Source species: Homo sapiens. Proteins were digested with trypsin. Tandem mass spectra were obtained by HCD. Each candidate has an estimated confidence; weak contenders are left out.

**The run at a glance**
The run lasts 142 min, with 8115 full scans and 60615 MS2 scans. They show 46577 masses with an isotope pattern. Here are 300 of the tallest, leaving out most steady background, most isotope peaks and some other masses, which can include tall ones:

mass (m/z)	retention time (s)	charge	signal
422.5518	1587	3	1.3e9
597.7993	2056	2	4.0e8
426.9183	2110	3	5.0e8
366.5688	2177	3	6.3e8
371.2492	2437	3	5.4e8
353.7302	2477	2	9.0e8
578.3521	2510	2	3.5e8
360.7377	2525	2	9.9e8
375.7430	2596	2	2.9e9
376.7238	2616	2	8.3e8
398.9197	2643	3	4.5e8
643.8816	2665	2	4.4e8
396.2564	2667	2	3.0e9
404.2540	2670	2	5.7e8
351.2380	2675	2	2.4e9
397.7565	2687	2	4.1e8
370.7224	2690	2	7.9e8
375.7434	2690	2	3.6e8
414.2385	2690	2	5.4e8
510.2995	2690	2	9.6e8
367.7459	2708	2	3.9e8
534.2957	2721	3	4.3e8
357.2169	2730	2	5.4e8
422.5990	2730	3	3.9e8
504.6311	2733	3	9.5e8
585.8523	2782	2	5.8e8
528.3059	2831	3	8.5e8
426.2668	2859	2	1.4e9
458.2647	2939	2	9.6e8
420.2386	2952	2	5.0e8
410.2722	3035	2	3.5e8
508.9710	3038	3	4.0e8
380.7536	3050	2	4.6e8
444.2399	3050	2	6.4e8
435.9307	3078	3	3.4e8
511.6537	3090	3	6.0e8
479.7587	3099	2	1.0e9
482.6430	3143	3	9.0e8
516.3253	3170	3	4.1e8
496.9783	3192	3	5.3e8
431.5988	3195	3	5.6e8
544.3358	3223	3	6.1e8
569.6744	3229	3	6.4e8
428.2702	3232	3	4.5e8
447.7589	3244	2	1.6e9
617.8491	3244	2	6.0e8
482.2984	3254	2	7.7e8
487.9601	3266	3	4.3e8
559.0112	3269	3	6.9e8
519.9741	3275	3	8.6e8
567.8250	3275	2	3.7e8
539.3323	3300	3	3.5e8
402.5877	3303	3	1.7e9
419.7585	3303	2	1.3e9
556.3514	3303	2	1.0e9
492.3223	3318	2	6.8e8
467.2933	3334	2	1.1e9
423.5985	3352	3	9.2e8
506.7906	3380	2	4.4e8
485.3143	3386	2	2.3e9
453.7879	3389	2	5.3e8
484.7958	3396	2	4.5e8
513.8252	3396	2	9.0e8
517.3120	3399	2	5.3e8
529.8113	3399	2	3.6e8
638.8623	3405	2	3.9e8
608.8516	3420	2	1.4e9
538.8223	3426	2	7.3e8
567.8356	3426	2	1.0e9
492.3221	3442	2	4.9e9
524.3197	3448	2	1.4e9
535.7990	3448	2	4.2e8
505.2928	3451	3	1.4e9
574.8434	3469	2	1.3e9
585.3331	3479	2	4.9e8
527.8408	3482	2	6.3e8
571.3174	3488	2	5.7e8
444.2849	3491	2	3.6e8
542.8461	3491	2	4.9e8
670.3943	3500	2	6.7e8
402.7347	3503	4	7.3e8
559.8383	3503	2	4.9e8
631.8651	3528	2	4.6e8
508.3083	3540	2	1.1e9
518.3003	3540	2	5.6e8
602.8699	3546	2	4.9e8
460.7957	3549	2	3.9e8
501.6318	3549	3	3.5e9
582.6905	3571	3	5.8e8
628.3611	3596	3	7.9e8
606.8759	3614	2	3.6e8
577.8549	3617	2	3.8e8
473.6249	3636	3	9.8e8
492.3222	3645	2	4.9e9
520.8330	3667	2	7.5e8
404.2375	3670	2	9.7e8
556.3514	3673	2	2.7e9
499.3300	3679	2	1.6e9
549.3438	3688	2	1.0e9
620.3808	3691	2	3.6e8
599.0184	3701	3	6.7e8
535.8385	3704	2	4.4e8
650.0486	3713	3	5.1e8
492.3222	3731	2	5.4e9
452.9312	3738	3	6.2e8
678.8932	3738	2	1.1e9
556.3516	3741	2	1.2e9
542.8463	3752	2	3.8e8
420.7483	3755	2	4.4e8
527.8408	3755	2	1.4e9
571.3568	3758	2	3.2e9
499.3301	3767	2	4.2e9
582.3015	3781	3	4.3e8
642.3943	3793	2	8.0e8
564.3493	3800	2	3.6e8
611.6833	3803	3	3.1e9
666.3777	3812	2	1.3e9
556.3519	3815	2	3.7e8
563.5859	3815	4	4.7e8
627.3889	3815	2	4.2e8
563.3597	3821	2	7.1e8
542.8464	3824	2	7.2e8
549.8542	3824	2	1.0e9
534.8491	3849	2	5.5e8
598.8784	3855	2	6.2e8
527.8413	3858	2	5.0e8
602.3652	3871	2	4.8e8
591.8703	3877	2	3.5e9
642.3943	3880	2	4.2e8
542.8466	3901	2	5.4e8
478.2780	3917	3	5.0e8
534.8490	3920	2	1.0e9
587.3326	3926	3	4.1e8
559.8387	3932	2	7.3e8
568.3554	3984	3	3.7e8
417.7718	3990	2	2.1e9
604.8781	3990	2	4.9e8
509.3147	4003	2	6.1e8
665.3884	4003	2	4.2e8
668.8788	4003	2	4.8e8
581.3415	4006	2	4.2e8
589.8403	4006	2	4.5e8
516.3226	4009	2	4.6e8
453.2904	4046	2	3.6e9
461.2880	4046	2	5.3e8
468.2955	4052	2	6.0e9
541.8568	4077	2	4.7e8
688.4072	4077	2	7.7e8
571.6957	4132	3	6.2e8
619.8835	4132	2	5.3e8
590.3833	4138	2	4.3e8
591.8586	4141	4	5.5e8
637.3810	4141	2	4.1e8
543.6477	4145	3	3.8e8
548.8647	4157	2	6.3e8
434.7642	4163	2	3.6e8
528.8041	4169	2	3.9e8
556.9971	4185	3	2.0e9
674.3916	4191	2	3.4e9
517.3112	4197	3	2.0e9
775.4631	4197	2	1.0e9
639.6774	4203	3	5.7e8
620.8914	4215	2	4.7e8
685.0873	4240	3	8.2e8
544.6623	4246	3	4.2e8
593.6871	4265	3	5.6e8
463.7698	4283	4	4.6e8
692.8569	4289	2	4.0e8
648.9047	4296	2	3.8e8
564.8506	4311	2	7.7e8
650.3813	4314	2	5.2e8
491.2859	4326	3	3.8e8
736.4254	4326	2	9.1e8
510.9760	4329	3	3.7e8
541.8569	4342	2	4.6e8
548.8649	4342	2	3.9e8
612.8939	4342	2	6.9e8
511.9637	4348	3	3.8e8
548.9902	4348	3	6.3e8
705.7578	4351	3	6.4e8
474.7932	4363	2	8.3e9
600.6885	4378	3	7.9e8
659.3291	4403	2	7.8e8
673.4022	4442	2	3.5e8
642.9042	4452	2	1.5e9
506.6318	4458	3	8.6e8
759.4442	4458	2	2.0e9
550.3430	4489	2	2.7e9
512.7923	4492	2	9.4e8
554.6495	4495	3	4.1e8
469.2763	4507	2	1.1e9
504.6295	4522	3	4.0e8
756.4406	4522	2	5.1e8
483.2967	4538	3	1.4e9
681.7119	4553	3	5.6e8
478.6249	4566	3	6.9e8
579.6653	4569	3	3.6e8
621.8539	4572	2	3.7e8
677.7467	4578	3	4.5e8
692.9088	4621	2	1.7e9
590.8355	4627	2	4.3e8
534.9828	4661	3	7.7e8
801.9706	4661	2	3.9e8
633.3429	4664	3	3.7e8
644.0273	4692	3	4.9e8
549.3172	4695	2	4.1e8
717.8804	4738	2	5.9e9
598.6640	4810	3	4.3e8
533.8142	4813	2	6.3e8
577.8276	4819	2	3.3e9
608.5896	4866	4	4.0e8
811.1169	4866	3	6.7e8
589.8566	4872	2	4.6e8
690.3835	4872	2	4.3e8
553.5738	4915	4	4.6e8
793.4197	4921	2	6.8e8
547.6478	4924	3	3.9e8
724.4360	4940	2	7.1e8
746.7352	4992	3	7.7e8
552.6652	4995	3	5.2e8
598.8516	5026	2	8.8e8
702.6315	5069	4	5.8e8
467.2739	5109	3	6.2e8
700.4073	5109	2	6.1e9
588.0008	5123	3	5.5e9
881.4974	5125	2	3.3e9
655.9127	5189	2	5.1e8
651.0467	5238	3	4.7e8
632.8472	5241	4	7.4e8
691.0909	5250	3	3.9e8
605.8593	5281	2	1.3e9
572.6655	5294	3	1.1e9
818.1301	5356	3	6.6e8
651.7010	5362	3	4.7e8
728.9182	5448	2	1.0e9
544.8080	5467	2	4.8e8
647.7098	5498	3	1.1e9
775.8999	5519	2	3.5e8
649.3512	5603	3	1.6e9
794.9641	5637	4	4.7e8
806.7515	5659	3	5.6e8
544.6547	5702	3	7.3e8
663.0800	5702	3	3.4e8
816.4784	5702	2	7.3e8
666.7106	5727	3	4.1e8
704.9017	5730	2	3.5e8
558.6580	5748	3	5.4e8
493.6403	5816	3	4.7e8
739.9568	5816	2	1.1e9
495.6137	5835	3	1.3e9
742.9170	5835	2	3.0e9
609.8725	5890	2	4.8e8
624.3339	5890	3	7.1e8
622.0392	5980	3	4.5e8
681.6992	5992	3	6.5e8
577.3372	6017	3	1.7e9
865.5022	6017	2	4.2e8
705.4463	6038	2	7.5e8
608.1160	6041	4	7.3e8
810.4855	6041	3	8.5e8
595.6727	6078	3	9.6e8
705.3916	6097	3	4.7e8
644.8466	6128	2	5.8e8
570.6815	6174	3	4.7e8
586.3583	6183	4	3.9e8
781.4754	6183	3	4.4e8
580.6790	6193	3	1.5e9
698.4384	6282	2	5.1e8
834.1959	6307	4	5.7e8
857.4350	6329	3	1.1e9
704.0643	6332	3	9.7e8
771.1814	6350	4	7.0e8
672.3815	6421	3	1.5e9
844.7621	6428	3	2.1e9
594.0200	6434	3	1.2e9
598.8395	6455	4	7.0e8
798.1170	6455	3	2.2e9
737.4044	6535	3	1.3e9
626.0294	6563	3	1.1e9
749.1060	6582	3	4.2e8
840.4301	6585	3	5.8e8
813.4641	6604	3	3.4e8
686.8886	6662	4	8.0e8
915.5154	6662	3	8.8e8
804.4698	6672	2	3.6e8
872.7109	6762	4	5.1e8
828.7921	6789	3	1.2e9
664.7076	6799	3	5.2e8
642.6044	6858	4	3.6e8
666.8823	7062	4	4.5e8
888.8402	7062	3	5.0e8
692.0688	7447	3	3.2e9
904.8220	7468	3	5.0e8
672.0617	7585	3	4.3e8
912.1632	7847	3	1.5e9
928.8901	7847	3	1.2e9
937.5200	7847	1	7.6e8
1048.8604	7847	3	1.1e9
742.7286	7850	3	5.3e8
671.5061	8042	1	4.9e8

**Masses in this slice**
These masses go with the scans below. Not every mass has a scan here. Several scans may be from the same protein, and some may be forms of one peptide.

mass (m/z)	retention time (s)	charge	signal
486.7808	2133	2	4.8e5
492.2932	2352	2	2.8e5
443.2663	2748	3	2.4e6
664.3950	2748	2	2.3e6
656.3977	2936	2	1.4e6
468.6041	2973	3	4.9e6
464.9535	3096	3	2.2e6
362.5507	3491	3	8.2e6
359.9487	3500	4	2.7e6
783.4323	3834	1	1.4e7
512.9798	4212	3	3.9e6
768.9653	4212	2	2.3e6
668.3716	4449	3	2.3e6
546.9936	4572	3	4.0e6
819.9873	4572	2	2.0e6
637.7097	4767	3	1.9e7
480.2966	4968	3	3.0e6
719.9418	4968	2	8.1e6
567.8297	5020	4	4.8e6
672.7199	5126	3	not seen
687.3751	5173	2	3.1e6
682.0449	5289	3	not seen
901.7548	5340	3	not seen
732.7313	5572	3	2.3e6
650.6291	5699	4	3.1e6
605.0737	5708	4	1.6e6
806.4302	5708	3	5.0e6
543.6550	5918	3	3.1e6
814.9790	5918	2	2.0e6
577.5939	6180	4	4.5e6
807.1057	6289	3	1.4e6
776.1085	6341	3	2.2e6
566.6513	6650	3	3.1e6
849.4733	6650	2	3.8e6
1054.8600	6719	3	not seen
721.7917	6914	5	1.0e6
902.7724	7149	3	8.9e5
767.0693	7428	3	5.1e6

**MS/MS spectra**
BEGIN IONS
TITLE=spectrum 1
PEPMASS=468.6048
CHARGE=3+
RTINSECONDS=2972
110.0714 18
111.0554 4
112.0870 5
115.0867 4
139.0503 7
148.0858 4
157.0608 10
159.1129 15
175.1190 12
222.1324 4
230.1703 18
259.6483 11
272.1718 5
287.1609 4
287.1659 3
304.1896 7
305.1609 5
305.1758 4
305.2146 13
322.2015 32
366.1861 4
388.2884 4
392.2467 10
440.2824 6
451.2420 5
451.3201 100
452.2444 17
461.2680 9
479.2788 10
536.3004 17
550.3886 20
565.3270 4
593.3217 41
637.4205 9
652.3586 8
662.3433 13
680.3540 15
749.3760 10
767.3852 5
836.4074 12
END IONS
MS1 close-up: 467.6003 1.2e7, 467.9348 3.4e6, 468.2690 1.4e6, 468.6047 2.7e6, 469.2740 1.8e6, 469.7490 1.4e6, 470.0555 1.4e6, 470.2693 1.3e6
Potential peptides:
- [TMTpro]-SSGGSSSVK[TMTpro] (near certain)
Fragment assignments: y1 = 451.3201 | y2 = 550.3886 | y3 = 637.4205 | b1 = 392.2467 | b2 = 479.2788 | b3 = 536.3004 | b4 = 593.3217 | b5 = 680.3540 | b6 = 767.3852 | b2-H2O = 461.2680 | b5-H2O = 662.3433 | b6-H2O = 749.3760 | b7-H2O = 836.4074 | a4 = 565.3270 | a5 = 652.3586 | intact tag = 305.2146

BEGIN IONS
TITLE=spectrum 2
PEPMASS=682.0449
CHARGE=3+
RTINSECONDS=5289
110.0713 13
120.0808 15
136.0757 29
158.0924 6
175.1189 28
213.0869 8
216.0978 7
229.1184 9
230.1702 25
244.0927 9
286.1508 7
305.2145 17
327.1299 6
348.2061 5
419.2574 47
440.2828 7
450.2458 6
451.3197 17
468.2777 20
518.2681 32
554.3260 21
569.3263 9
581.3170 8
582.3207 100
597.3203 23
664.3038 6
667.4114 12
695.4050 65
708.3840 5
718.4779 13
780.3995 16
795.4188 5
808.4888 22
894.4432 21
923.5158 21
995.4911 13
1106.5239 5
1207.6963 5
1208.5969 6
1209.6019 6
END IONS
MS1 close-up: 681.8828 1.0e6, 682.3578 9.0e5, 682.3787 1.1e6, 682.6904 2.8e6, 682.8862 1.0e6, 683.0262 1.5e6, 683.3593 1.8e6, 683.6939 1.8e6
Potential peptides:
- [TMTpro]-ASSTGSFTAPDPGLK[TMTpro] (very likely)
Fragment assignments: y1 = 451.3197 | y4 = 718.4779 | b5 = 708.3840 | b6 = 795.4188 | F immonium = 120.0808 | intact tag = 305.2145
Likely also present: [TMTpro]-NYILDQTNVYGSAQR (3+), giving y1 = 175.1189 | y5 = 518.2681 | b2 = 582.3207 | b3 = 695.4050 | y7 = 780.3995 | b4 = 808.4888 | y8 = 894.4432 | b5 = 923.5158 | y9 = 995.4911

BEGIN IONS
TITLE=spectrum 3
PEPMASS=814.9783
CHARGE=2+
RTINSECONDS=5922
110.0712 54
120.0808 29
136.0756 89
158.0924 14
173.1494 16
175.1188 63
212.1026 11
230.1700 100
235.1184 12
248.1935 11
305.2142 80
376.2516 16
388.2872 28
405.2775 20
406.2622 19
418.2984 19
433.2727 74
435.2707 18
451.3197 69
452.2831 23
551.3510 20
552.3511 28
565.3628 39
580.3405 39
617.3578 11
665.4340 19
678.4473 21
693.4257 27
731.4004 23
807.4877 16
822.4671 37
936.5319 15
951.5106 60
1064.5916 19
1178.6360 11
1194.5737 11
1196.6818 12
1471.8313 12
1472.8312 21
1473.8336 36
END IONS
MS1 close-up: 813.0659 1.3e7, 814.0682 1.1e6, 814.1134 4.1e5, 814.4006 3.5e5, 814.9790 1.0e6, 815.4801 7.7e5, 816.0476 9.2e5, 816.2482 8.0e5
Potential peptides:
- [TMTpro]-QFLEEINK[TMTpro] (near certain)
Fragment assignments: y1 = 451.3197 | y2 = 565.3628 | y3 = 678.4473 | y4 = 807.4877 | y5 = 936.5319 | y7 = 1196.6818 | b1 = 433.2727 | b2 = 580.3405 | b3 = 693.4257 | b4 = 822.4671 | b5 = 951.5106 | b6 = 1064.5916 | b7 = 1178.6360 | a1 = 405.2775 | a2 = 552.3511 | a3 = 665.4340 | F immonium = 120.0808 | intact tag = 305.2142

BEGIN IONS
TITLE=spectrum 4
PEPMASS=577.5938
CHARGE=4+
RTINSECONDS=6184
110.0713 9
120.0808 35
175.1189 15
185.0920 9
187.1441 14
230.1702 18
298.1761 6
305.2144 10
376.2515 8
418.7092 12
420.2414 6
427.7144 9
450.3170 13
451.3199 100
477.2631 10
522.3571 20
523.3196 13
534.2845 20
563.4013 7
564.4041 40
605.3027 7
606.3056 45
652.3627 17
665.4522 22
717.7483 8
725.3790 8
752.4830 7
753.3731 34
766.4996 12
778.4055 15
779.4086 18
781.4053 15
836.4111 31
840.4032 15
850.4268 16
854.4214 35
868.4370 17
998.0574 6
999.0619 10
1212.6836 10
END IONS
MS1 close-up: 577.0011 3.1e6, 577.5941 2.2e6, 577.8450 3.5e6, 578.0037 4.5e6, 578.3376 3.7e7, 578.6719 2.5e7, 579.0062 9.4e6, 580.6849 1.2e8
Potential peptides:
- [TMTpro]-SK[TMTpro]RDPTEEIEILLR (toss-up)
Fragment assignments: y1 = 175.1189 | y10 = 1212.6836 | intact tag = 305.2144
Likely also present: [TMTpro]-DGEFTLTTLK[TMTpro] (3+), giving y1 = 451.3199 | b2 = 477.2631 | y2 = 564.4041 | b3 = 606.3056 | y3 = 665.4522 | b4 = 753.3731 | y4 = 766.4996 | b5 = 854.4214

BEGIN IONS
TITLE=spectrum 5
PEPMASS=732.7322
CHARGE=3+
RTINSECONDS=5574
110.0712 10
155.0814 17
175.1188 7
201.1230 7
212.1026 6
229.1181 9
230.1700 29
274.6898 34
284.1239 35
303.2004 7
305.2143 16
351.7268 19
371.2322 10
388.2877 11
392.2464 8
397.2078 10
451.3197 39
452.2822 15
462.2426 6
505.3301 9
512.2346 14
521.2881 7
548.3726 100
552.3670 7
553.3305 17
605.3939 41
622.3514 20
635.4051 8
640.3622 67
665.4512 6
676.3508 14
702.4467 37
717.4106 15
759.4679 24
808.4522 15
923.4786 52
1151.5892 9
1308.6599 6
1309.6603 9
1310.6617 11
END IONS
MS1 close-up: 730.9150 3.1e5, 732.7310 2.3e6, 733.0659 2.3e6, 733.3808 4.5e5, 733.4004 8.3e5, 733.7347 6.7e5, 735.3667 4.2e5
Potential peptides:
- [TMTpro]-FTSPADLDASGAGPGPK[TMTpro] (near certain)
Fragment assignments: y1 = 451.3197 | y2 = 548.3726 | y2++ = 274.6898 | y3 = 605.3939 | y3++ = 303.2004 | y4 = 702.4467 | y4++ = 351.7268 | y5 = 759.4679 | b1 = 452.2822 | b2 = 553.3305 | b3 = 640.3622 | b5 = 808.4522 | b6 = 923.4786 | b8 = 1151.5892 | b10 = 1309.6603 | b3-H2O = 622.3514 | int(GP) = 155.0814 | int(DL-CO) = 201.1230 | int(GPG) = 212.1026 | int(DL) = 229.1181 | int(PAD) = 284.1239 | int(PADL) = 397.2078 | int(PADLD) = 512.2346 | intact tag = 305.2143 | b10 iso1 = 1310.6617

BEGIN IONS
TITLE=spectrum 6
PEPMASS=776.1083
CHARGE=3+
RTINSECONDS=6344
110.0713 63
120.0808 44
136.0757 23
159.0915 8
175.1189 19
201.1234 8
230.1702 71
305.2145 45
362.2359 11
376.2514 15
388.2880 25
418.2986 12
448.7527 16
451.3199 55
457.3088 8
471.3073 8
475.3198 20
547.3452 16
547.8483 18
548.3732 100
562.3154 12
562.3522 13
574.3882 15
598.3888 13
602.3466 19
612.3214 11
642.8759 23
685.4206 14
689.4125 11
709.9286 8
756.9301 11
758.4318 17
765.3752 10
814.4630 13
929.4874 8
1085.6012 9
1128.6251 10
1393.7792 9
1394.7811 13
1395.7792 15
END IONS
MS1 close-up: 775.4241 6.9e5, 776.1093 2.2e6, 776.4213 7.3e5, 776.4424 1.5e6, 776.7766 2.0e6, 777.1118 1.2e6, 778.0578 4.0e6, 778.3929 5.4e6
Potential peptides:
- [TMTpro]-K[TMTpro]GFVEDLDESFK[TMTpro] (near certain)
Fragment assignments: y1 = 451.3199 | y2 = 598.3888 | y3 = 685.4206 | y4 = 814.4630 | y5 = 929.4874 | b3++ = 471.3073 | b6++ = 642.8759 | b8++ = 756.9301 | F immonium = 120.0808 | intact tag = 305.2145

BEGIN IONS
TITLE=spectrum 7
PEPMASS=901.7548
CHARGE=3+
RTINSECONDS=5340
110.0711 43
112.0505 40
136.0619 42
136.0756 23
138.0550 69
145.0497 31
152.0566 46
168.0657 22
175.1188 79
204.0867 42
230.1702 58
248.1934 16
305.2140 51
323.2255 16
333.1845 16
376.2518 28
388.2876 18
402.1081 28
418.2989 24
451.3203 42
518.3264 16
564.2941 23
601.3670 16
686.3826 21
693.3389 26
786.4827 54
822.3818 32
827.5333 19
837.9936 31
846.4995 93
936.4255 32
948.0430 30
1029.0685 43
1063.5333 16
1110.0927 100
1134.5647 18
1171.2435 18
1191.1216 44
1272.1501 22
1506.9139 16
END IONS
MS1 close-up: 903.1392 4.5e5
Potential peptides:
- [TMTpro]-GSDEENLDSETSASTESLLEER as its M+1 isotope (very likely)
Fragment assignments: y1 = 175.1188 | y9 = 1063.5333 | y10 = 1134.5647 | b3 = 564.2941 | b4 = 693.3389 | b5 = 822.3818 | b6 = 936.4255 | intact tag = 305.2140

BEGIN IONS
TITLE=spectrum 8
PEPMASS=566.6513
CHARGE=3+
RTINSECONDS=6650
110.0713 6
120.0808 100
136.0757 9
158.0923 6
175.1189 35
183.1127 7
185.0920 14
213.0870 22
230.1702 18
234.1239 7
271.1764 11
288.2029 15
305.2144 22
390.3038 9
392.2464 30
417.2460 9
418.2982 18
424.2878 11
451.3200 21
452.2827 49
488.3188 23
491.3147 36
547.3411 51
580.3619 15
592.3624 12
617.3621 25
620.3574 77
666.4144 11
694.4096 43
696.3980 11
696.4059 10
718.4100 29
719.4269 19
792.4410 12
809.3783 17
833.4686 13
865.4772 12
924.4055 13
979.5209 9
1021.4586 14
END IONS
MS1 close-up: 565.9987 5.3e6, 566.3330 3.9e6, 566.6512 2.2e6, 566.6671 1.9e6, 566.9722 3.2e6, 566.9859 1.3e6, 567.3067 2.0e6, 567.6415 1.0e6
Potential peptides:
- [TMTpro]-SVEVNFTESLLR (near certain)
Fragment assignments: y1 = 175.1189 | y2 = 288.2029 | y4 = 488.3188 | y5 = 617.3621 | y6 = 718.4100 | y7 = 865.4772 | y8 = 979.5209 | b1 = 392.2464 | b2 = 491.3147 | b3 = 620.3574 | b4 = 719.4269 | b5 = 833.4686 | y1-NH3 = 158.0923 | y2-NH3 = 271.1764 | a3 = 592.3624 | F immonium = 120.0808 | intact tag = 305.2144

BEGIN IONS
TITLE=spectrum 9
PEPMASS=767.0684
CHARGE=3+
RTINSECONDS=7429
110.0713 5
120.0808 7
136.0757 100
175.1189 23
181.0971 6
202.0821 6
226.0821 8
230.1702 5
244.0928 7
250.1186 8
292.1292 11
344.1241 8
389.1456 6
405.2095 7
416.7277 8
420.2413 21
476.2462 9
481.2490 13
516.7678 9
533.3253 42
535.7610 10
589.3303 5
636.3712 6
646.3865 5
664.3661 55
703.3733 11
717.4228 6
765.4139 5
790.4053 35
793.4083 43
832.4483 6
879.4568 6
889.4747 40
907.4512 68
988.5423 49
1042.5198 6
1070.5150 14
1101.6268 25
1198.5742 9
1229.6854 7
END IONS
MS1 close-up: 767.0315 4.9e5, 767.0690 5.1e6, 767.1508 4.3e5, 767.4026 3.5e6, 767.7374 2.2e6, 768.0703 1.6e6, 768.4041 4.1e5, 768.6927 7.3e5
Potential peptides:
- [TMTpro]-DLMENYQIVVSNLATER (near certain)
Fragment assignments: y1 = 175.1189 | y3 = 405.2095 | y4 = 476.2462 | y5 = 589.3303 | y6 = 703.3733 | y7 = 790.4053 | y8 = 889.4747 | y9 = 988.5423 | y10 = 1101.6268 | y11 = 1229.6854 | b1 = 420.2413 | b2 = 533.3253 | b3 = 664.3661 | b4 = 793.4083 | b5 = 907.4512 | b6 = 1070.5150 | b7 = 1198.5742 | a3 = 636.3712 | a4 = 765.4139 | a5 = 879.4568 | a6 = 1042.5198 | int(SN) = 202.0821 | int(EN-H2O) = 226.0821 | int(EN) = 244.0928 | int(YQ) = 292.1292 | Y immonium = 136.0757

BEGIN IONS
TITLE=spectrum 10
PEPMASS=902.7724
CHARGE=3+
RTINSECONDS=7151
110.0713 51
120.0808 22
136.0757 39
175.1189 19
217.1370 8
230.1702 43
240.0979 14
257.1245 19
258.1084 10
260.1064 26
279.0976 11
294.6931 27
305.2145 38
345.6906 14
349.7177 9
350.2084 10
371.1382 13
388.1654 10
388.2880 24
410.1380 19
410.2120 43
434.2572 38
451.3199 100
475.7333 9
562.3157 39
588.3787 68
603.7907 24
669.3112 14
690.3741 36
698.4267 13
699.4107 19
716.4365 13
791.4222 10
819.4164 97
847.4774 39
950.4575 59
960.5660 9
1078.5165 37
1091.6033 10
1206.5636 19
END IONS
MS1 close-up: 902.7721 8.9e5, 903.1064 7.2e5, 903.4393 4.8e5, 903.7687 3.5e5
Potential peptides:
- [TMTpro]-EQQEMQQMYDMIMQHK[TMTpro] (near certain)
Fragment assignments: y1 = 451.3199 | y2 = 588.3787 | y2++ = 294.6931 | y3 = 716.4365 | y4 = 847.4774 | y5 = 960.5660 | y6 = 1091.6033 | b1 = 434.2572 | b2 = 562.3157 | b3 = 690.3741 | b4 = 819.4164 | b5 = 950.4575 | b6 = 1078.5165 | b7 = 1206.5636 | y3-H2O = 698.4267 | y3-NH3 = 699.4107 | y3-NH3++ = 350.2084 | a4 = 791.4222 | int(QE-H2O) = 240.0979 | int(QQ) = 257.1245 | int(QE) = 258.1084 | int(MQ) = 260.1064 | int(YD) = 279.0976 | int(MQQ) = 388.1654 | int(MYD) = 410.1380 | H immonium = 110.0713 | Y immonium = 136.0757 | intact tag = 305.2145

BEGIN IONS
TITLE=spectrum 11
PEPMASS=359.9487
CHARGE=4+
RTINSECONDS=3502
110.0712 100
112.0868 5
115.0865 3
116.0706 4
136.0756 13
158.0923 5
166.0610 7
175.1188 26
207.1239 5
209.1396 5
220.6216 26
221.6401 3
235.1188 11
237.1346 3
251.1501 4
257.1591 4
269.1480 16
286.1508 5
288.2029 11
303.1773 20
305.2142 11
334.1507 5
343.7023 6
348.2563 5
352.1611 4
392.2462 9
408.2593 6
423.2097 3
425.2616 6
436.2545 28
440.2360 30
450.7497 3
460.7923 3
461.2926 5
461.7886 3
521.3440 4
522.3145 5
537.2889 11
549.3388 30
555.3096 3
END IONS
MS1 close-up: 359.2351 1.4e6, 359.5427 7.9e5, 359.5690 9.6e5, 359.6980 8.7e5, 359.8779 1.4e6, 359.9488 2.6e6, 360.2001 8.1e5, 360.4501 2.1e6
Potential peptides:
- [TMTpro]-MLHVDPHQR (near certain)
Fragment assignments: y1 = 175.1188 | y2 = 303.1773 | y3 = 440.2360 | y3++ = 220.6216 | y4 = 537.2889 | y4++ = 269.1480 | b1 = 436.2545 | b2 = 549.3388 | b3++ = 343.7023 | b5++ = 450.7497 | y1-NH3 = 158.0923 | y2-NH3 = 286.1508 | y3-NH3 = 423.2097 | a1 = 408.2593 | a2 = 521.3440 | int(PH-CO) = 207.1239 | int(HV-CO) = 209.1396 | int(PH) = 235.1188 | int(HV) = 237.1346 | int(LH) = 251.1501 | int(HVD) = 352.1611 | H immonium = 110.0712 | R-NH3 immonium = 112.0868 | intact tag = 305.2142

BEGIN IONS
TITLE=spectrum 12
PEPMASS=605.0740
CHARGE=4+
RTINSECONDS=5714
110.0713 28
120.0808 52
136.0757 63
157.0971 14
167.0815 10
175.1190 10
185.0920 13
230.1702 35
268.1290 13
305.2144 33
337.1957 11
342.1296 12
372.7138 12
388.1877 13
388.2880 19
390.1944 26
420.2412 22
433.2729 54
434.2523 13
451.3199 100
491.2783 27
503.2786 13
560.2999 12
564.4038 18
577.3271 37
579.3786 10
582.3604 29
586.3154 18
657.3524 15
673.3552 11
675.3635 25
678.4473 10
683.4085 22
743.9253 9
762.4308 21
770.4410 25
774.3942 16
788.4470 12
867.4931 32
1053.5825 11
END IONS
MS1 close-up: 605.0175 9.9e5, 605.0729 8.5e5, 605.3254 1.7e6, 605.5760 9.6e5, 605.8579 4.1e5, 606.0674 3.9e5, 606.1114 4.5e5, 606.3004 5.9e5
Potential peptides:
- [TMTpro]-QPEDYFYLNQHNLK[TMTpro] (very likely)
Fragment assignments: y1 = 451.3199 | y2 = 564.4038 | y3 = 678.4473 | b1 = 433.2729 | b4 = 774.3942 | int(PED) = 342.1296 | H immonium = 110.0713 | F immonium = 120.0808 | Y immonium = 136.0757 | intact tag = 305.2144

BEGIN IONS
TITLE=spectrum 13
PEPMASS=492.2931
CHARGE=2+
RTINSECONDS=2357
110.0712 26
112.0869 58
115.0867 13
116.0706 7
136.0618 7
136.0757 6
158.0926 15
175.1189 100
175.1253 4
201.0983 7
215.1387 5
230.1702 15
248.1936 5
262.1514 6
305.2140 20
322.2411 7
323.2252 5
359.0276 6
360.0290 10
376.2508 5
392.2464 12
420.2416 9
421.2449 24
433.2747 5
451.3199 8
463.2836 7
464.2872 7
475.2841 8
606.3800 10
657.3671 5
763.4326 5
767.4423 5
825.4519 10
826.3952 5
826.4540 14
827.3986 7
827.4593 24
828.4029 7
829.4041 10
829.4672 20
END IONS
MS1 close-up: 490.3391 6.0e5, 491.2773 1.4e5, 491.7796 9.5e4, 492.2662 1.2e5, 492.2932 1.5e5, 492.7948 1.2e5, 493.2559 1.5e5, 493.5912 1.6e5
Potential peptides: unassigned

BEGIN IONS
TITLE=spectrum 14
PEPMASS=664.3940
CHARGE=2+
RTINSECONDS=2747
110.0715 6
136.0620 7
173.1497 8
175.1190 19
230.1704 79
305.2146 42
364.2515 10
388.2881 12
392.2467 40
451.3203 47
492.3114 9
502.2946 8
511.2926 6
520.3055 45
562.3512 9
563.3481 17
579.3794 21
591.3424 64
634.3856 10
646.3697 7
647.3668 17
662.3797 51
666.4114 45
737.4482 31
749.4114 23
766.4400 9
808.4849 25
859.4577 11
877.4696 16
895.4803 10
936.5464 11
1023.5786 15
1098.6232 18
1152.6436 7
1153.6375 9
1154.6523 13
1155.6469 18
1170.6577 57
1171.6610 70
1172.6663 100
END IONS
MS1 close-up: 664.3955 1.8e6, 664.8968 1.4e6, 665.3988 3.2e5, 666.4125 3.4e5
Potential peptides:
- [TMTpro]-SQAASQK[TMTpro] (near certain)
Fragment assignments: y1 = 451.3203 | y2 = 579.3794 | y3 = 666.4114 | y4 = 737.4482 | y5 = 808.4849 | y6 = 936.5464 | b1 = 392.2467 | b2 = 520.3055 | b3 = 591.3424 | b4 = 662.3797 | b5 = 749.4114 | b6 = 877.4696 | y2-NH3 = 562.3512 | b2-H2O = 502.2946 | b6-H2O = 859.4577 | a1 = 364.2515 | a2 = 492.3114 | a3 = 563.3481 | a4 = 634.3856 | intact tag = 305.2146

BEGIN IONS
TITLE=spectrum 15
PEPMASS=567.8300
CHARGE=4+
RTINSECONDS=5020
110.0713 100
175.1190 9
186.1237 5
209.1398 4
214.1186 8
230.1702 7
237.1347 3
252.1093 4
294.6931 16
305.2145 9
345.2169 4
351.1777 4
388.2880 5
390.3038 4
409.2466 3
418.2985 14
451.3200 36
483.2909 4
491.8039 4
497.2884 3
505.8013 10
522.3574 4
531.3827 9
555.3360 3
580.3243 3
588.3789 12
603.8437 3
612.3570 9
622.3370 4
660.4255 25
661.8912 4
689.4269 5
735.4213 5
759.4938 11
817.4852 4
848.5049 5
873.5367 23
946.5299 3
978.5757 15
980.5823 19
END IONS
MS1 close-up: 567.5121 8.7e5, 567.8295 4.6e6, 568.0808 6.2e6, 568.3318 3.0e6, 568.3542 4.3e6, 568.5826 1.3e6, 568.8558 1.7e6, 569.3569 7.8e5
Potential peptides:
- [TMTpro]-ILEVNHVNVEGATHK[TMTpro] (near certain)
Fragment assignments: y1 = 451.3200 | y2 = 588.3789 | y2++ = 294.6931 | y3 = 689.4269 | y3++ = 345.2169 | y5 = 817.4852 | y5++ = 409.2466 | y6 = 946.5299 | y8++ = 580.3243 | b1 = 418.2985 | b2 = 531.3827 | b3 = 660.4255 | b4 = 759.4938 | b5 = 873.5367 | b6++ = 505.8013 | b7++ = 555.3360 | b8++ = 612.3570 | b9++ = 661.8912 | b6-NH3++ = 497.2884 | b8-NH3++ = 603.8437 | a1 = 390.3038 | int(VN-CO) = 186.1237 | int(HV-CO) = 209.1398 | int(VN) = 214.1186 | int(HV) = 237.1347 | int(NH) = 252.1093 | int(VNH) = 351.1777 | H immonium = 110.0713 | intact tag = 305.2145

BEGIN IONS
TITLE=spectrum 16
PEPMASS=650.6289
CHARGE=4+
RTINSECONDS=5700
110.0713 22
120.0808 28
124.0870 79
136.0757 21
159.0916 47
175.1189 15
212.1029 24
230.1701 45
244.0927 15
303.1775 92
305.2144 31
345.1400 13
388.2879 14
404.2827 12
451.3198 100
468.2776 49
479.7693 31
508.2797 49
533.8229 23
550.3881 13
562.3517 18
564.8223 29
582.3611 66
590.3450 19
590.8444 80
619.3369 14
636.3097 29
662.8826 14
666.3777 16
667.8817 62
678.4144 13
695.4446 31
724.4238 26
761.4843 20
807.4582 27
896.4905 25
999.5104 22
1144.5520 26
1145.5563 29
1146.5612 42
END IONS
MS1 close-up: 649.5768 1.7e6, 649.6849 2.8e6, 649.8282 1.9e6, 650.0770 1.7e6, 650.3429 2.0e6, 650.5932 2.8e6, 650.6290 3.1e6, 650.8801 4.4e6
Potential peptides:
- [TMTpro]-AEK[TMTpro]ENPGLTQDIIMK[TMTpro] (near certain)
Fragment assignments: y1 = 451.3198 | y2 = 582.3611 | y3 = 695.4446 | b4++ = 533.8229 | b5++ = 590.8444 | b7++ = 667.8817 | b8++ = 724.4238 | b11++ = 896.4905 | y3-NH3 = 678.4144 | int(TQD) = 345.1400 | intact tag = 305.2144

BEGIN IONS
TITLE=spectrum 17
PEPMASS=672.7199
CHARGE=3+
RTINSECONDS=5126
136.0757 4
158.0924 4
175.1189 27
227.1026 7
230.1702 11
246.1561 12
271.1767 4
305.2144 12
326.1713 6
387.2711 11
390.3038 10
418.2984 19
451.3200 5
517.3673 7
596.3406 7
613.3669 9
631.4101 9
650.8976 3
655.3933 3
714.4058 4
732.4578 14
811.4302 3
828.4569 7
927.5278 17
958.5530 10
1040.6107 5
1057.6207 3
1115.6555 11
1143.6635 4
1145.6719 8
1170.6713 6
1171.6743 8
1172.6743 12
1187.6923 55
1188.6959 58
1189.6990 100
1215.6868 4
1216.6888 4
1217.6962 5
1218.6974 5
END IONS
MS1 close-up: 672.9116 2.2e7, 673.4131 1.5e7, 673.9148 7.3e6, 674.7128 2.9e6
Potential peptides:
- [TMTpro]-RTPVMEGYVEVK[TMTpro] (toss-up)
Fragment assignments: y1 = 451.3200 | a3 = 631.4101 | Y immonium = 136.0757 | intact tag = 305.2144

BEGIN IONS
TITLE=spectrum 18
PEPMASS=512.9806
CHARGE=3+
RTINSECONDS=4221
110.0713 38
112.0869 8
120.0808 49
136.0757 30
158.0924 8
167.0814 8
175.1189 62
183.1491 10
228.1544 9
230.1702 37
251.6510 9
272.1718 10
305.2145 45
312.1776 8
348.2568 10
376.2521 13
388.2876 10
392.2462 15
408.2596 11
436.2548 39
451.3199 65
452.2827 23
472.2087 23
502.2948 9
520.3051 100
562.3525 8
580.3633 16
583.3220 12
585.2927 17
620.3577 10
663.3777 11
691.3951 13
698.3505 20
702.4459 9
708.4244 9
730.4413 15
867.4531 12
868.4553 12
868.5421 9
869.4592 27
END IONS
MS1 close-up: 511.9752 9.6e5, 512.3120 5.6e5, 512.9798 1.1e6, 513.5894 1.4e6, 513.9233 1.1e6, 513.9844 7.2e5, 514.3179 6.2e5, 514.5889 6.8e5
Potential peptides:
- [TMTpro]-SQPLVQEK[TMTpro] (near certain)
Fragment assignments: y1 = 451.3199 | y2 = 580.3633 | y3 = 708.4244 | b1 = 392.2462 | b2 = 520.3051 | b4 = 730.4413 | y2-H2O = 562.3525 | y3-NH3 = 691.3951 | b2-H2O = 502.2948 | a4 = 702.4459 | intact tag = 305.2145

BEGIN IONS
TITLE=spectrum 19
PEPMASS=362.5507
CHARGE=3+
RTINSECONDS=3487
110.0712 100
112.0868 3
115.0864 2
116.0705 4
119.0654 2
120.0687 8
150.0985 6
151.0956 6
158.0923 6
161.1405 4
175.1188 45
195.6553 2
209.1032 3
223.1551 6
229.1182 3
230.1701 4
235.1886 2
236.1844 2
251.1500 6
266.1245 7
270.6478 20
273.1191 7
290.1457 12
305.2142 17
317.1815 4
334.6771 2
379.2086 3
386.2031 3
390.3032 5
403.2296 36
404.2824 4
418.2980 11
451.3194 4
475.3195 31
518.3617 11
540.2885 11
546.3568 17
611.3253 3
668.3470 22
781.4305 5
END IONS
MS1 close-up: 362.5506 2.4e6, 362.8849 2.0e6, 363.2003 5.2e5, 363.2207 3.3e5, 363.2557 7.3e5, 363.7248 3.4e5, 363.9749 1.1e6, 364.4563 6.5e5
Potential peptides:
- [TMTpro]-LGAHLDR (near certain)
Fragment assignments: y1 = 175.1188 | y2 = 290.1457 | y3 = 403.2296 | y4 = 540.2885 | y4++ = 270.6478 | y5 = 611.3253 | y6 = 668.3470 | y6++ = 334.6771 | b1 = 418.2980 | b2 = 475.3195 | b3 = 546.3568 | y1-NH3 = 158.0923 | y2-NH3 = 273.1191 | y3-NH3 = 386.2031 | a1 = 390.3032 | a3 = 518.3617 | int(AH) = 209.1032 | int(HL-CO) = 223.1551 | int(LD) = 229.1182 | int(HL) = 251.1500 | int(GAH) = 266.1245 | int(GAHL) = 379.2086 | H immonium = 110.0712 | R-NH3 immonium = 112.0868 | intact tag = 305.2142

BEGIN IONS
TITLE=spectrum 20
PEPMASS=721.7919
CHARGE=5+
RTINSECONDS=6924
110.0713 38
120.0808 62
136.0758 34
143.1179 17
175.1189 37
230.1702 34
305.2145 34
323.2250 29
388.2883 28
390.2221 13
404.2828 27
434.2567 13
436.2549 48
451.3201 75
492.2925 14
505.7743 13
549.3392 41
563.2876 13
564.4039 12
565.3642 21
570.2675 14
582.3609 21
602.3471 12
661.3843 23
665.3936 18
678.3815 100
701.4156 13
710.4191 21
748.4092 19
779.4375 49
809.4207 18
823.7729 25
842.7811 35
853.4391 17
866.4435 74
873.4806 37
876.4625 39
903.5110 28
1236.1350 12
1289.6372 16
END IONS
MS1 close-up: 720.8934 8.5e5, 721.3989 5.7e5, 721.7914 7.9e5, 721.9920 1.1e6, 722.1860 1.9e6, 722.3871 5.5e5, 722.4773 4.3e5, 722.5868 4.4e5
Potential peptides:
- [TMTpro]-VFNNIGADLLTGSESENK[TMTpro]EDGLQNK[TMTpro] (toss-up)
Fragment assignments: y1 = 451.3201 | y2 = 565.3642 | b1 = 404.2828 | b3 = 665.3936 | b4 = 779.4375 | F immonium = 120.0808 | intact tag = 305.2145

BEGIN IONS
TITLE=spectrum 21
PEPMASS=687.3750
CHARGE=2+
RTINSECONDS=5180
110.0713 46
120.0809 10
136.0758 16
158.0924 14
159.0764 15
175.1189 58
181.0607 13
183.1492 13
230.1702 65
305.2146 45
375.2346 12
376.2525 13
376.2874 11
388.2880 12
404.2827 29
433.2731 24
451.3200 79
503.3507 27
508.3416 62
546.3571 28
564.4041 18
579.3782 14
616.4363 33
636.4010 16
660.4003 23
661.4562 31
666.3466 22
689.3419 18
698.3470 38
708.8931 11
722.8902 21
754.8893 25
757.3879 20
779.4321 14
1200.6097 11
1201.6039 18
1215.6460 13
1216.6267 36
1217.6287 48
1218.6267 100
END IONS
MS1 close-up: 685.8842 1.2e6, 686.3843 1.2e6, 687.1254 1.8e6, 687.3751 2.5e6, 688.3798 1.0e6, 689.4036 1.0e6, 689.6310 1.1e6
Potential peptides:
- [TMTpro]-YTGMLETVR (very likely)
Fragment assignments: y1 = 175.1189 | y3 = 375.2346 | b4 = 757.3879 | y1-NH3 = 158.0924 | Y immonium = 136.0758 | intact tag = 305.2146

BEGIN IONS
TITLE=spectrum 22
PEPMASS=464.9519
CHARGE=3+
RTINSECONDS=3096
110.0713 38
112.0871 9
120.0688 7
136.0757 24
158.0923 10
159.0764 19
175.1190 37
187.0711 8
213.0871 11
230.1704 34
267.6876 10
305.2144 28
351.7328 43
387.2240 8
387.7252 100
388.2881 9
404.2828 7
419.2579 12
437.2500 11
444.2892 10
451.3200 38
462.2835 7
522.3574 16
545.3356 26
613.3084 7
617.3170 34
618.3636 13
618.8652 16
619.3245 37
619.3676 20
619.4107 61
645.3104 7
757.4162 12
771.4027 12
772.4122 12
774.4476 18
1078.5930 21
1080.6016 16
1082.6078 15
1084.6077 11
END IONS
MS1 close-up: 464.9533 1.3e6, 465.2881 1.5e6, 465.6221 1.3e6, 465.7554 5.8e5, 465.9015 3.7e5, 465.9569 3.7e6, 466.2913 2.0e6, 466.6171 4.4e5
Potential peptides:
- [TMTpro]-RTPDPAK[TMTpro] (very likely)
Fragment assignments: y1 = 451.3200 | y2 = 522.3574 | y3 = 619.4107 | b4 = 774.4476 | b4++ = 387.7252 | b2-NH3 = 545.3356 | b4-NH3 = 757.4162 | R-NH3 immonium = 112.0871 | intact tag = 305.2144

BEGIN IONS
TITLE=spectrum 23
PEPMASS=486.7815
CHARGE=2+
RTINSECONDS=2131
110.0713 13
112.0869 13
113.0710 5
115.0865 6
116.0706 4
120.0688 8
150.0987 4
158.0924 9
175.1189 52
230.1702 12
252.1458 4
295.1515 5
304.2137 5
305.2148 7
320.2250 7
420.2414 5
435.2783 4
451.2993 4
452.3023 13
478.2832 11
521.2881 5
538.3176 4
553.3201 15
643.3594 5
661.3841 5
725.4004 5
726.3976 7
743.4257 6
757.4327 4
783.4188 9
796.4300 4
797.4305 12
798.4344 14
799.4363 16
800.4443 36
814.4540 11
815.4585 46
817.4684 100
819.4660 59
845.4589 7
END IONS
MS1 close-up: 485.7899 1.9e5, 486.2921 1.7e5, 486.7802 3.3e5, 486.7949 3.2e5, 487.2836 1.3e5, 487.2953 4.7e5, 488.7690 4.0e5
Potential peptides: no peptide assigned

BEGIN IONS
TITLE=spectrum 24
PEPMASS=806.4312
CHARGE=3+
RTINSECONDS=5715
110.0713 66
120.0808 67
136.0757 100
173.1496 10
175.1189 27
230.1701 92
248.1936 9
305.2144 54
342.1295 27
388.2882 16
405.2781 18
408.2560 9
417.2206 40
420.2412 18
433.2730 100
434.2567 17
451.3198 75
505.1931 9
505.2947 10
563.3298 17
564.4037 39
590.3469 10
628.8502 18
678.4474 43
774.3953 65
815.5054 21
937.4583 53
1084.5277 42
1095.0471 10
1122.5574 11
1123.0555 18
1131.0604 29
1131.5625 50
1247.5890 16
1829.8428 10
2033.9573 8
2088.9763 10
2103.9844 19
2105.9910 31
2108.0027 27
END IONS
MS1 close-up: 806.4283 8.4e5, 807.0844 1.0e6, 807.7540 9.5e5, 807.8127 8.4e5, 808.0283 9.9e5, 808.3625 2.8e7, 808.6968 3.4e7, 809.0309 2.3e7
The same neutral mass as scan 12, in a different charge state and at about the same time. The peaks in common include scan 12's b1, b4, y1, y2 and y3.
Potential peptides:
- [TMTpro]-QPEDYFYLNQHNLK[TMTpro] (near certain)
Fragment assignments: y1 = 451.3198 | y2 = 564.4037 | y3 = 678.4474 | y4 = 815.5054 | y4++ = 408.2560 | b1 = 433.2730 | b4 = 774.3953 | b5 = 937.4583 | b6 = 1084.5277 | b7 = 1247.5890 | a1 = 405.2781 | int(PED) = 342.1295 | int(PEDY) = 505.1931 | H immonium = 110.0713 | F immonium = 120.0808 | Y immonium = 136.0757 | intact tag = 305.2144

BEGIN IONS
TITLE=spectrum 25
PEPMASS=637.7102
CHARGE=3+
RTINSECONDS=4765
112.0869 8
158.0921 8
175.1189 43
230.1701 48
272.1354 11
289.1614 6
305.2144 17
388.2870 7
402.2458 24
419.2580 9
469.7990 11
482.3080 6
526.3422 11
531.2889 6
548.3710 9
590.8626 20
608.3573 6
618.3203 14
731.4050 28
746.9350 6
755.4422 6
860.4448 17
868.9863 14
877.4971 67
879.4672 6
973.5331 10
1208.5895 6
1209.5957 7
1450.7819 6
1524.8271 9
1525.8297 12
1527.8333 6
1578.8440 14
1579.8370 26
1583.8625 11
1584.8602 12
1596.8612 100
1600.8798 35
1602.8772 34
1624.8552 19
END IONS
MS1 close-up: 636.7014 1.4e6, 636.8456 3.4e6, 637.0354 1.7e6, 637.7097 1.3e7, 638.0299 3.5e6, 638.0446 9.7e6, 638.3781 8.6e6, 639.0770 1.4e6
Potential peptides:
- [TMTpro]-NSK[TMTpro]IEISELNR (near certain)
Fragment assignments: y1 = 175.1189 | y2 = 289.1614 | y3 = 402.2458 | y4 = 531.2889 | y5 = 618.3203 | y6 = 731.4050 | y7 = 860.4448 | y8 = 973.5331 | y10++ = 746.9350 | b1 = 419.2580 | b3++ = 469.7990 | b4++ = 526.3422 | b5++ = 590.8626 | b8++ = 755.4422 | y1-NH3 = 158.0921 | y2-NH3 = 272.1354 | R-NH3 immonium = 112.0869 | intact tag = 305.2144

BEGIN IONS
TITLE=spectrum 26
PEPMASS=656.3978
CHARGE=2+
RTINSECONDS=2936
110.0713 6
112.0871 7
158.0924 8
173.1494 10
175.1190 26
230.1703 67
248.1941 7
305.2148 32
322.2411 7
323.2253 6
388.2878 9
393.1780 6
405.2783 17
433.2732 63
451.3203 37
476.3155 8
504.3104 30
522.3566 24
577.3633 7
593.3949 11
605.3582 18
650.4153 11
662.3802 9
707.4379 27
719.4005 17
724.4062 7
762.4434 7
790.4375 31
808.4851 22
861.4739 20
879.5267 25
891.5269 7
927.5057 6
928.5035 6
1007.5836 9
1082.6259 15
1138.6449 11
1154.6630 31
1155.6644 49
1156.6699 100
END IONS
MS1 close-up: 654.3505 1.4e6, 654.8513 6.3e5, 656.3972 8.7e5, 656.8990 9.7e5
Potential peptides:
- [TMTpro]-QATGGAAK[TMTpro] (near certain)
Fragment assignments: y1 = 451.3203 | y2 = 522.3566 | y3 = 593.3949 | y4 = 650.4153 | y5 = 707.4379 | y6 = 808.4851 | y7 = 879.5267 | b1 = 433.2732 | b2 = 504.3104 | b3 = 605.3582 | b4 = 662.3802 | b5 = 719.4005 | b6 = 790.4375 | b7 = 861.4739 | a1 = 405.2783 | a2 = 476.3155 | a3 = 577.3633 | a6 = 762.4434 | intact tag = 305.2148

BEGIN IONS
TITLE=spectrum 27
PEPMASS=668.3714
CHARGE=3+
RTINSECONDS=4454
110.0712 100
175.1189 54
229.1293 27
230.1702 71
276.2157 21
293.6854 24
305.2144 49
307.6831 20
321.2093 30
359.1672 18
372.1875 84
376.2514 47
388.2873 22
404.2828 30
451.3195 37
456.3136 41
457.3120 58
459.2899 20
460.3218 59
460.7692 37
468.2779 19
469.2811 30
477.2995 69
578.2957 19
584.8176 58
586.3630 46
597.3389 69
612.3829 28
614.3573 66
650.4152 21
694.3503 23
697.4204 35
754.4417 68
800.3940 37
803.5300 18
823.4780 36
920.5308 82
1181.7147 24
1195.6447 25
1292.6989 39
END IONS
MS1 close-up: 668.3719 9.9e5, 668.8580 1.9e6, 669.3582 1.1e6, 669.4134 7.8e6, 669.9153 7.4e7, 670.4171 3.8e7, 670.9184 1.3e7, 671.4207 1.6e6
Potential peptides:
- [TMTpro]-ATHPPSSTPPNPLLNR (near certain)
Fragment assignments: y1 = 175.1189 | y5 = 612.3829 | y7 = 823.4780 | y8 = 920.5308 | y8++ = 460.7692 | y11 = 1195.6447 | y12 = 1292.6989 | b1 = 376.2514 | b2 = 477.2995 | b3 = 614.3573 | b3++ = 307.6831 | b2-H2O = 459.2899 | a3 = 586.3630 | H immonium = 110.0712 | intact tag = 305.2144

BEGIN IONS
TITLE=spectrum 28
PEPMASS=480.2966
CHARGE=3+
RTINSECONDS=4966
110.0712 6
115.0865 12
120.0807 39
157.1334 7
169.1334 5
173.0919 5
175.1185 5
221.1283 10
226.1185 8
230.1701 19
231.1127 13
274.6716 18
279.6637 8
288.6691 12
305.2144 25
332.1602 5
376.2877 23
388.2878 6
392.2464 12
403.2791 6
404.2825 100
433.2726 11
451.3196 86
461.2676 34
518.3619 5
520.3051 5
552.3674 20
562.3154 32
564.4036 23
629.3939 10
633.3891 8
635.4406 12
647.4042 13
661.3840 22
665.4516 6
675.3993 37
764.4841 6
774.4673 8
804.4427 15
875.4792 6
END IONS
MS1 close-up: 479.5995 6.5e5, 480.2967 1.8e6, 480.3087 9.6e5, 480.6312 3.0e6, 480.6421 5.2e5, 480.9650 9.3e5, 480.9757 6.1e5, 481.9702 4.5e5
Potential peptides:
- [TMTpro]-SSPVEALK[TMTpro] (very likely)
- [TMTpro]-QLEEALK[TMTpro] (long shot)
Different peptides fit this precursor.
Fragment assignments for the first candidate: y1 = 451.3196 | y2 = 564.4036 | y3 = 635.4406 | y4 = 764.4841 | b1 = 392.2464 | b4 = 675.3993 | b5 = 804.4427 | b6 = 875.4792 | b2-H2O = 461.2676 | a4 = 647.4042 | intact tag = 305.2144

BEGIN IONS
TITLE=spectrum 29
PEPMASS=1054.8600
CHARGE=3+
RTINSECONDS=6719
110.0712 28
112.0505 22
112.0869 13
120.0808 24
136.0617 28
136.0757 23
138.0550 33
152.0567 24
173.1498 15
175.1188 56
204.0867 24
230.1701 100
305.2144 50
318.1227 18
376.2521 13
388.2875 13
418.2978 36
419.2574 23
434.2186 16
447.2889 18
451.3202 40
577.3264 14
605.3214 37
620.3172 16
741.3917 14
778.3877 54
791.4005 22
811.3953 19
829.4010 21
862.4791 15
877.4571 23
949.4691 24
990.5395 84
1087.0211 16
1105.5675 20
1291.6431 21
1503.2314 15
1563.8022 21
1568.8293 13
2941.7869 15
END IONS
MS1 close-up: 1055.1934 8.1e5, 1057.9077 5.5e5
Potential peptides:
- [TMTpro]-NGEWGTVC[Carbamidomethyl]DDK[TMTpro]WDLVSASVVC[Carbamidomethyl]R as its M+1 isotope (near certain)
Fragment assignments: y1 = 175.1188 | y3 = 434.2186 | y5 = 620.3172 | y7 = 778.3877 | y8 = 877.4571 | y9 = 990.5395 | y10 = 1105.5675 | y11 = 1291.6431 | y12++ = 862.4791 | b1 = 419.2574 | b3 = 605.3214 | b4 = 791.4005 | b6 = 949.4691 | y2-NH3 = 318.1227 | a3 = 577.3264 | R-NH3 immonium = 112.0869 | intact tag = 305.2144

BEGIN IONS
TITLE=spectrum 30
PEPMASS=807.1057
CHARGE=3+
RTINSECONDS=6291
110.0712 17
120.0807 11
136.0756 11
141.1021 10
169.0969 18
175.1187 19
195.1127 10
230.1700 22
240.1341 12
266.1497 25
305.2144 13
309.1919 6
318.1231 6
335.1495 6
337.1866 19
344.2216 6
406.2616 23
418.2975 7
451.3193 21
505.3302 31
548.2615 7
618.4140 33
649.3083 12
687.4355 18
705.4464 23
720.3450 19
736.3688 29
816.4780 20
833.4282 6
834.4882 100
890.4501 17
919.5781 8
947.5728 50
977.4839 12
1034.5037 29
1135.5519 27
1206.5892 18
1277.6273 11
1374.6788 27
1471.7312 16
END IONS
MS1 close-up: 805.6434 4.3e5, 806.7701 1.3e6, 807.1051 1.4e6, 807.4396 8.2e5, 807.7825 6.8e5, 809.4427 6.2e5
Potential peptides:
- [TMTpro]-TVLSELPPAATGSGLATNVC[Carbamidomethyl]R as its M+1 isotope (near certain)
Fragment assignments: y1 = 175.1187 | y2 = 335.1495 | y4 = 548.2615 | y5 = 649.3083 | y6 = 720.3450 | y7 = 833.4282 | y8 = 890.4501 | y9 = 977.4839 | y10 = 1034.5037 | y11 = 1135.5519 | y12 = 1206.5892 | y13 = 1277.6273 | y14 = 1374.6788 | y15 = 1471.7312 | y15++ = 736.3688 | b1 = 406.2616 | b2 = 505.3302 | b3 = 618.4140 | b4 = 705.4464 | b5 = 834.4882 | b6 = 947.5728 | y2-NH3 = 318.1231 | b4-H2O = 687.4355 | b5-H2O = 816.4780 | a6 = 919.5781 | int(PA-CO) = 141.1021 | int(PA) = 169.0969 | int(PP) = 195.1127 | int(PAA) = 240.1341 | int(PPA) = 266.1497 | int(PPAA) = 337.1866 | intact tag = 305.2144

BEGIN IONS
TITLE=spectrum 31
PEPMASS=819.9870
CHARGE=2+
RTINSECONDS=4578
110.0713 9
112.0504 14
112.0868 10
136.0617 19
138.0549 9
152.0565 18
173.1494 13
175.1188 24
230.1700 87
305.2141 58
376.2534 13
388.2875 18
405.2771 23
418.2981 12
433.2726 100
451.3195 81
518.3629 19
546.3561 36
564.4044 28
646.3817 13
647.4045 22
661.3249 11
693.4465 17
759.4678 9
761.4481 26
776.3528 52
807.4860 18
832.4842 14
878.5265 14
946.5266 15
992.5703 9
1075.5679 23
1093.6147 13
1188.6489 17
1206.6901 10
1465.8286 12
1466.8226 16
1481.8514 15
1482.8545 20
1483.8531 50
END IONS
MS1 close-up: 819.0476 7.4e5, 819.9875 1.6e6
Potential peptides:
- [TMTpro]-QITNANELK[TMTpro] (near certain)
Fragment assignments: y1 = 451.3195 | y2 = 564.4044 | y3 = 693.4465 | y4 = 807.4860 | y5 = 878.5265 | y6 = 992.5703 | y7 = 1093.6147 | y8 = 1206.6901 | b1 = 433.2726 | b2 = 546.3561 | b3 = 647.4045 | b4 = 761.4481 | b5 = 832.4842 | b6 = 946.5266 | b7 = 1075.5679 | b8 = 1188.6489 | a1 = 405.2771 | a2 = 518.3629 | intact tag = 305.2141

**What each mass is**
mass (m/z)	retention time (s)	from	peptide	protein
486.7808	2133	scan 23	not assigned	-
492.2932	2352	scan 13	not assigned	-
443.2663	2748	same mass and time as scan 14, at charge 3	[TMTpro]-SQAASQK[TMTpro]	SUGP1
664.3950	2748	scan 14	[TMTpro]-SQAASQK[TMTpro]	SUGP1
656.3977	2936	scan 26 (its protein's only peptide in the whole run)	[TMTpro]-QATGGAAK[TMTpro]	SPART (rests on one peptide)
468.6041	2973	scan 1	[TMTpro]-SSGGSSSVK[TMTpro]	KRT1 (or a close relative)
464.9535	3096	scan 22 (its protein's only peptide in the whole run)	[TMTpro]-RTPDPAK[TMTpro]	C1orf52 (rests on one peptide)
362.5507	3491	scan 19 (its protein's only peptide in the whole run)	[TMTpro]-LGAHLDR	CAND2 (or a close relative) (rests on one peptide)
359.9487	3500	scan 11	[TMTpro]-MLHVDPHQR	RPS6KA3 (or a close relative)
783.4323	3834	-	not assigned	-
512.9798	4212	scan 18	[TMTpro]-SQPLVQEK[TMTpro]	WASHC2C (or a close relative)
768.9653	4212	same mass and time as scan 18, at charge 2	[TMTpro]-SQPLVQEK[TMTpro]	WASHC2C (or a close relative)
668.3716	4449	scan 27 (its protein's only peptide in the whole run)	[TMTpro]-ATHPPSSTPPNPLLNR	CACNB1 (rests on one peptide)
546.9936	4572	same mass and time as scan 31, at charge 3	[TMTpro]-QITNANELK[TMTpro]	MYO9B
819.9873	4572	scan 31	[TMTpro]-QITNANELK[TMTpro]	MYO9B
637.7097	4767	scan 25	[TMTpro]-NSK[TMTpro]IEISELNR	KRT1 (or a close relative)
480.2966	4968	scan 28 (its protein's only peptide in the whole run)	[TMTpro]-SSPVEALK[TMTpro]	CIAPIN1 (rests on one peptide)
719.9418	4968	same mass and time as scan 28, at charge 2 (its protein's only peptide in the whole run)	[TMTpro]-SSPVEALK[TMTpro]	CIAPIN1 (rests on one peptide)
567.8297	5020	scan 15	[TMTpro]-ILEVNHVNVEGATHK[TMTpro]	SNX27
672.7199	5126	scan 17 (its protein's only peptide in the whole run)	[TMTpro]-RTPVMEGYVEVK[TMTpro] (uncertain)	LOXL2, if the peptide is right (rests on one peptide)
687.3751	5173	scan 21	[TMTpro]-YTGMLETVR	MYO9B (or a close relative)
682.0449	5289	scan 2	[TMTpro]-ASSTGSFTAPDPGLK[TMTpro]	SUGP1
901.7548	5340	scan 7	[TMTpro]-GSDEENLDSETSASTESLLEER as its M+1 isotope	MYO9B
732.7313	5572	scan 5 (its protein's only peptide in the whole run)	[TMTpro]-FTSPADLDASGAGPGPK[TMTpro]	VAV2 (rests on one peptide)
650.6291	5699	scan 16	[TMTpro]-AEK[TMTpro]ENPGLTQDIIMK[TMTpro]	PDCD10
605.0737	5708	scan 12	[TMTpro]-QPEDYFYLNQHNLK[TMTpro]	MYO9B
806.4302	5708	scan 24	[TMTpro]-QPEDYFYLNQHNLK[TMTpro]	MYO9B
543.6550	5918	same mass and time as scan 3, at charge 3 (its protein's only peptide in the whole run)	[TMTpro]-QFLEEINK[TMTpro]	PTPN9 (rests on one peptide)
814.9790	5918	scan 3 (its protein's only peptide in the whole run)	[TMTpro]-QFLEEINK[TMTpro]	PTPN9 (rests on one peptide)
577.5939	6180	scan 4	[TMTpro]-SK[TMTpro]RDPTEEIEILLR (uncertain)	RPS6KA3, if the peptide is right
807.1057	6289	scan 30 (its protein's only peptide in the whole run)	[TMTpro]-TVLSELPPAATGSGLATNVC[Carbamidomethyl]R as its M+1 isotope	CAND2 (rests on one peptide)
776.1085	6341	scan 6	[TMTpro]-K[TMTpro]GFVEDLDESFK[TMTpro]	TMX3
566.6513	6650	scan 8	[TMTpro]-SVEVNFTESLLR	PDCD10
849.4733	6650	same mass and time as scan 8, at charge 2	[TMTpro]-SVEVNFTESLLR	PDCD10
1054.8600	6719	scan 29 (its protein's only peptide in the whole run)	[TMTpro]-NGEWGTVC[Carbamidomethyl]DDK[TMTpro]WDLVSASVVC[Carbamidomethyl]R as its M+1 isotope	LOXL2 (rests on one peptide)
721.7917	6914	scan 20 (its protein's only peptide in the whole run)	[TMTpro]-VFNNIGADLLTGSESENK[TMTpro]EDGLQNK[TMTpro] (uncertain)	SCYL2, if the peptide is right (rests on one peptide)
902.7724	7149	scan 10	[TMTpro]-EQQEMQQMYDMIMQHK[TMTpro]	SUGP1
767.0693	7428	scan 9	[TMTpro]-DLMENYQIVVSNLATER	MYO9B

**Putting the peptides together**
- Scans 1 and 25: 2 peptides of Keratin, type II cytoskeletal 1 (KRT1, P04264). These scans cover residues 393-403 and 625-633 of its 644 residues.
- Scans 2, 10 and 14: 3 peptides of SURP and G-patch domain-containing protein 1 (SUGP1, Q8IWZ8). These scans cover residues 248-254, 321-335 and 447-462 of its 645 residues.
- Scans 7, 9, 12, 21, 24 and 31: 5 peptides of Unconventional myosin-IXb (MYO9B, Q13459). These scans cover residues 357-370, 875-883, 1504-1512, 1564-1580 and 1991-2012 of its 2157 residues. 1 of the peptides could also come from a close relative.
- Scans 8 and 16: 2 peptides of Programmed cell death protein 10 (PDCD10, Q9BUL8). These scans cover residues 51-65 and 71-82 of its 212 residues.
- Scans 19 and 30: 2 peptides of Cullin-associated NEDD8-dissociated protein 2 (CAND2, O75155). These scans cover residues 112-132 and 252-258 of its 1236 residues. 1 of the peptides could also come from a close relative.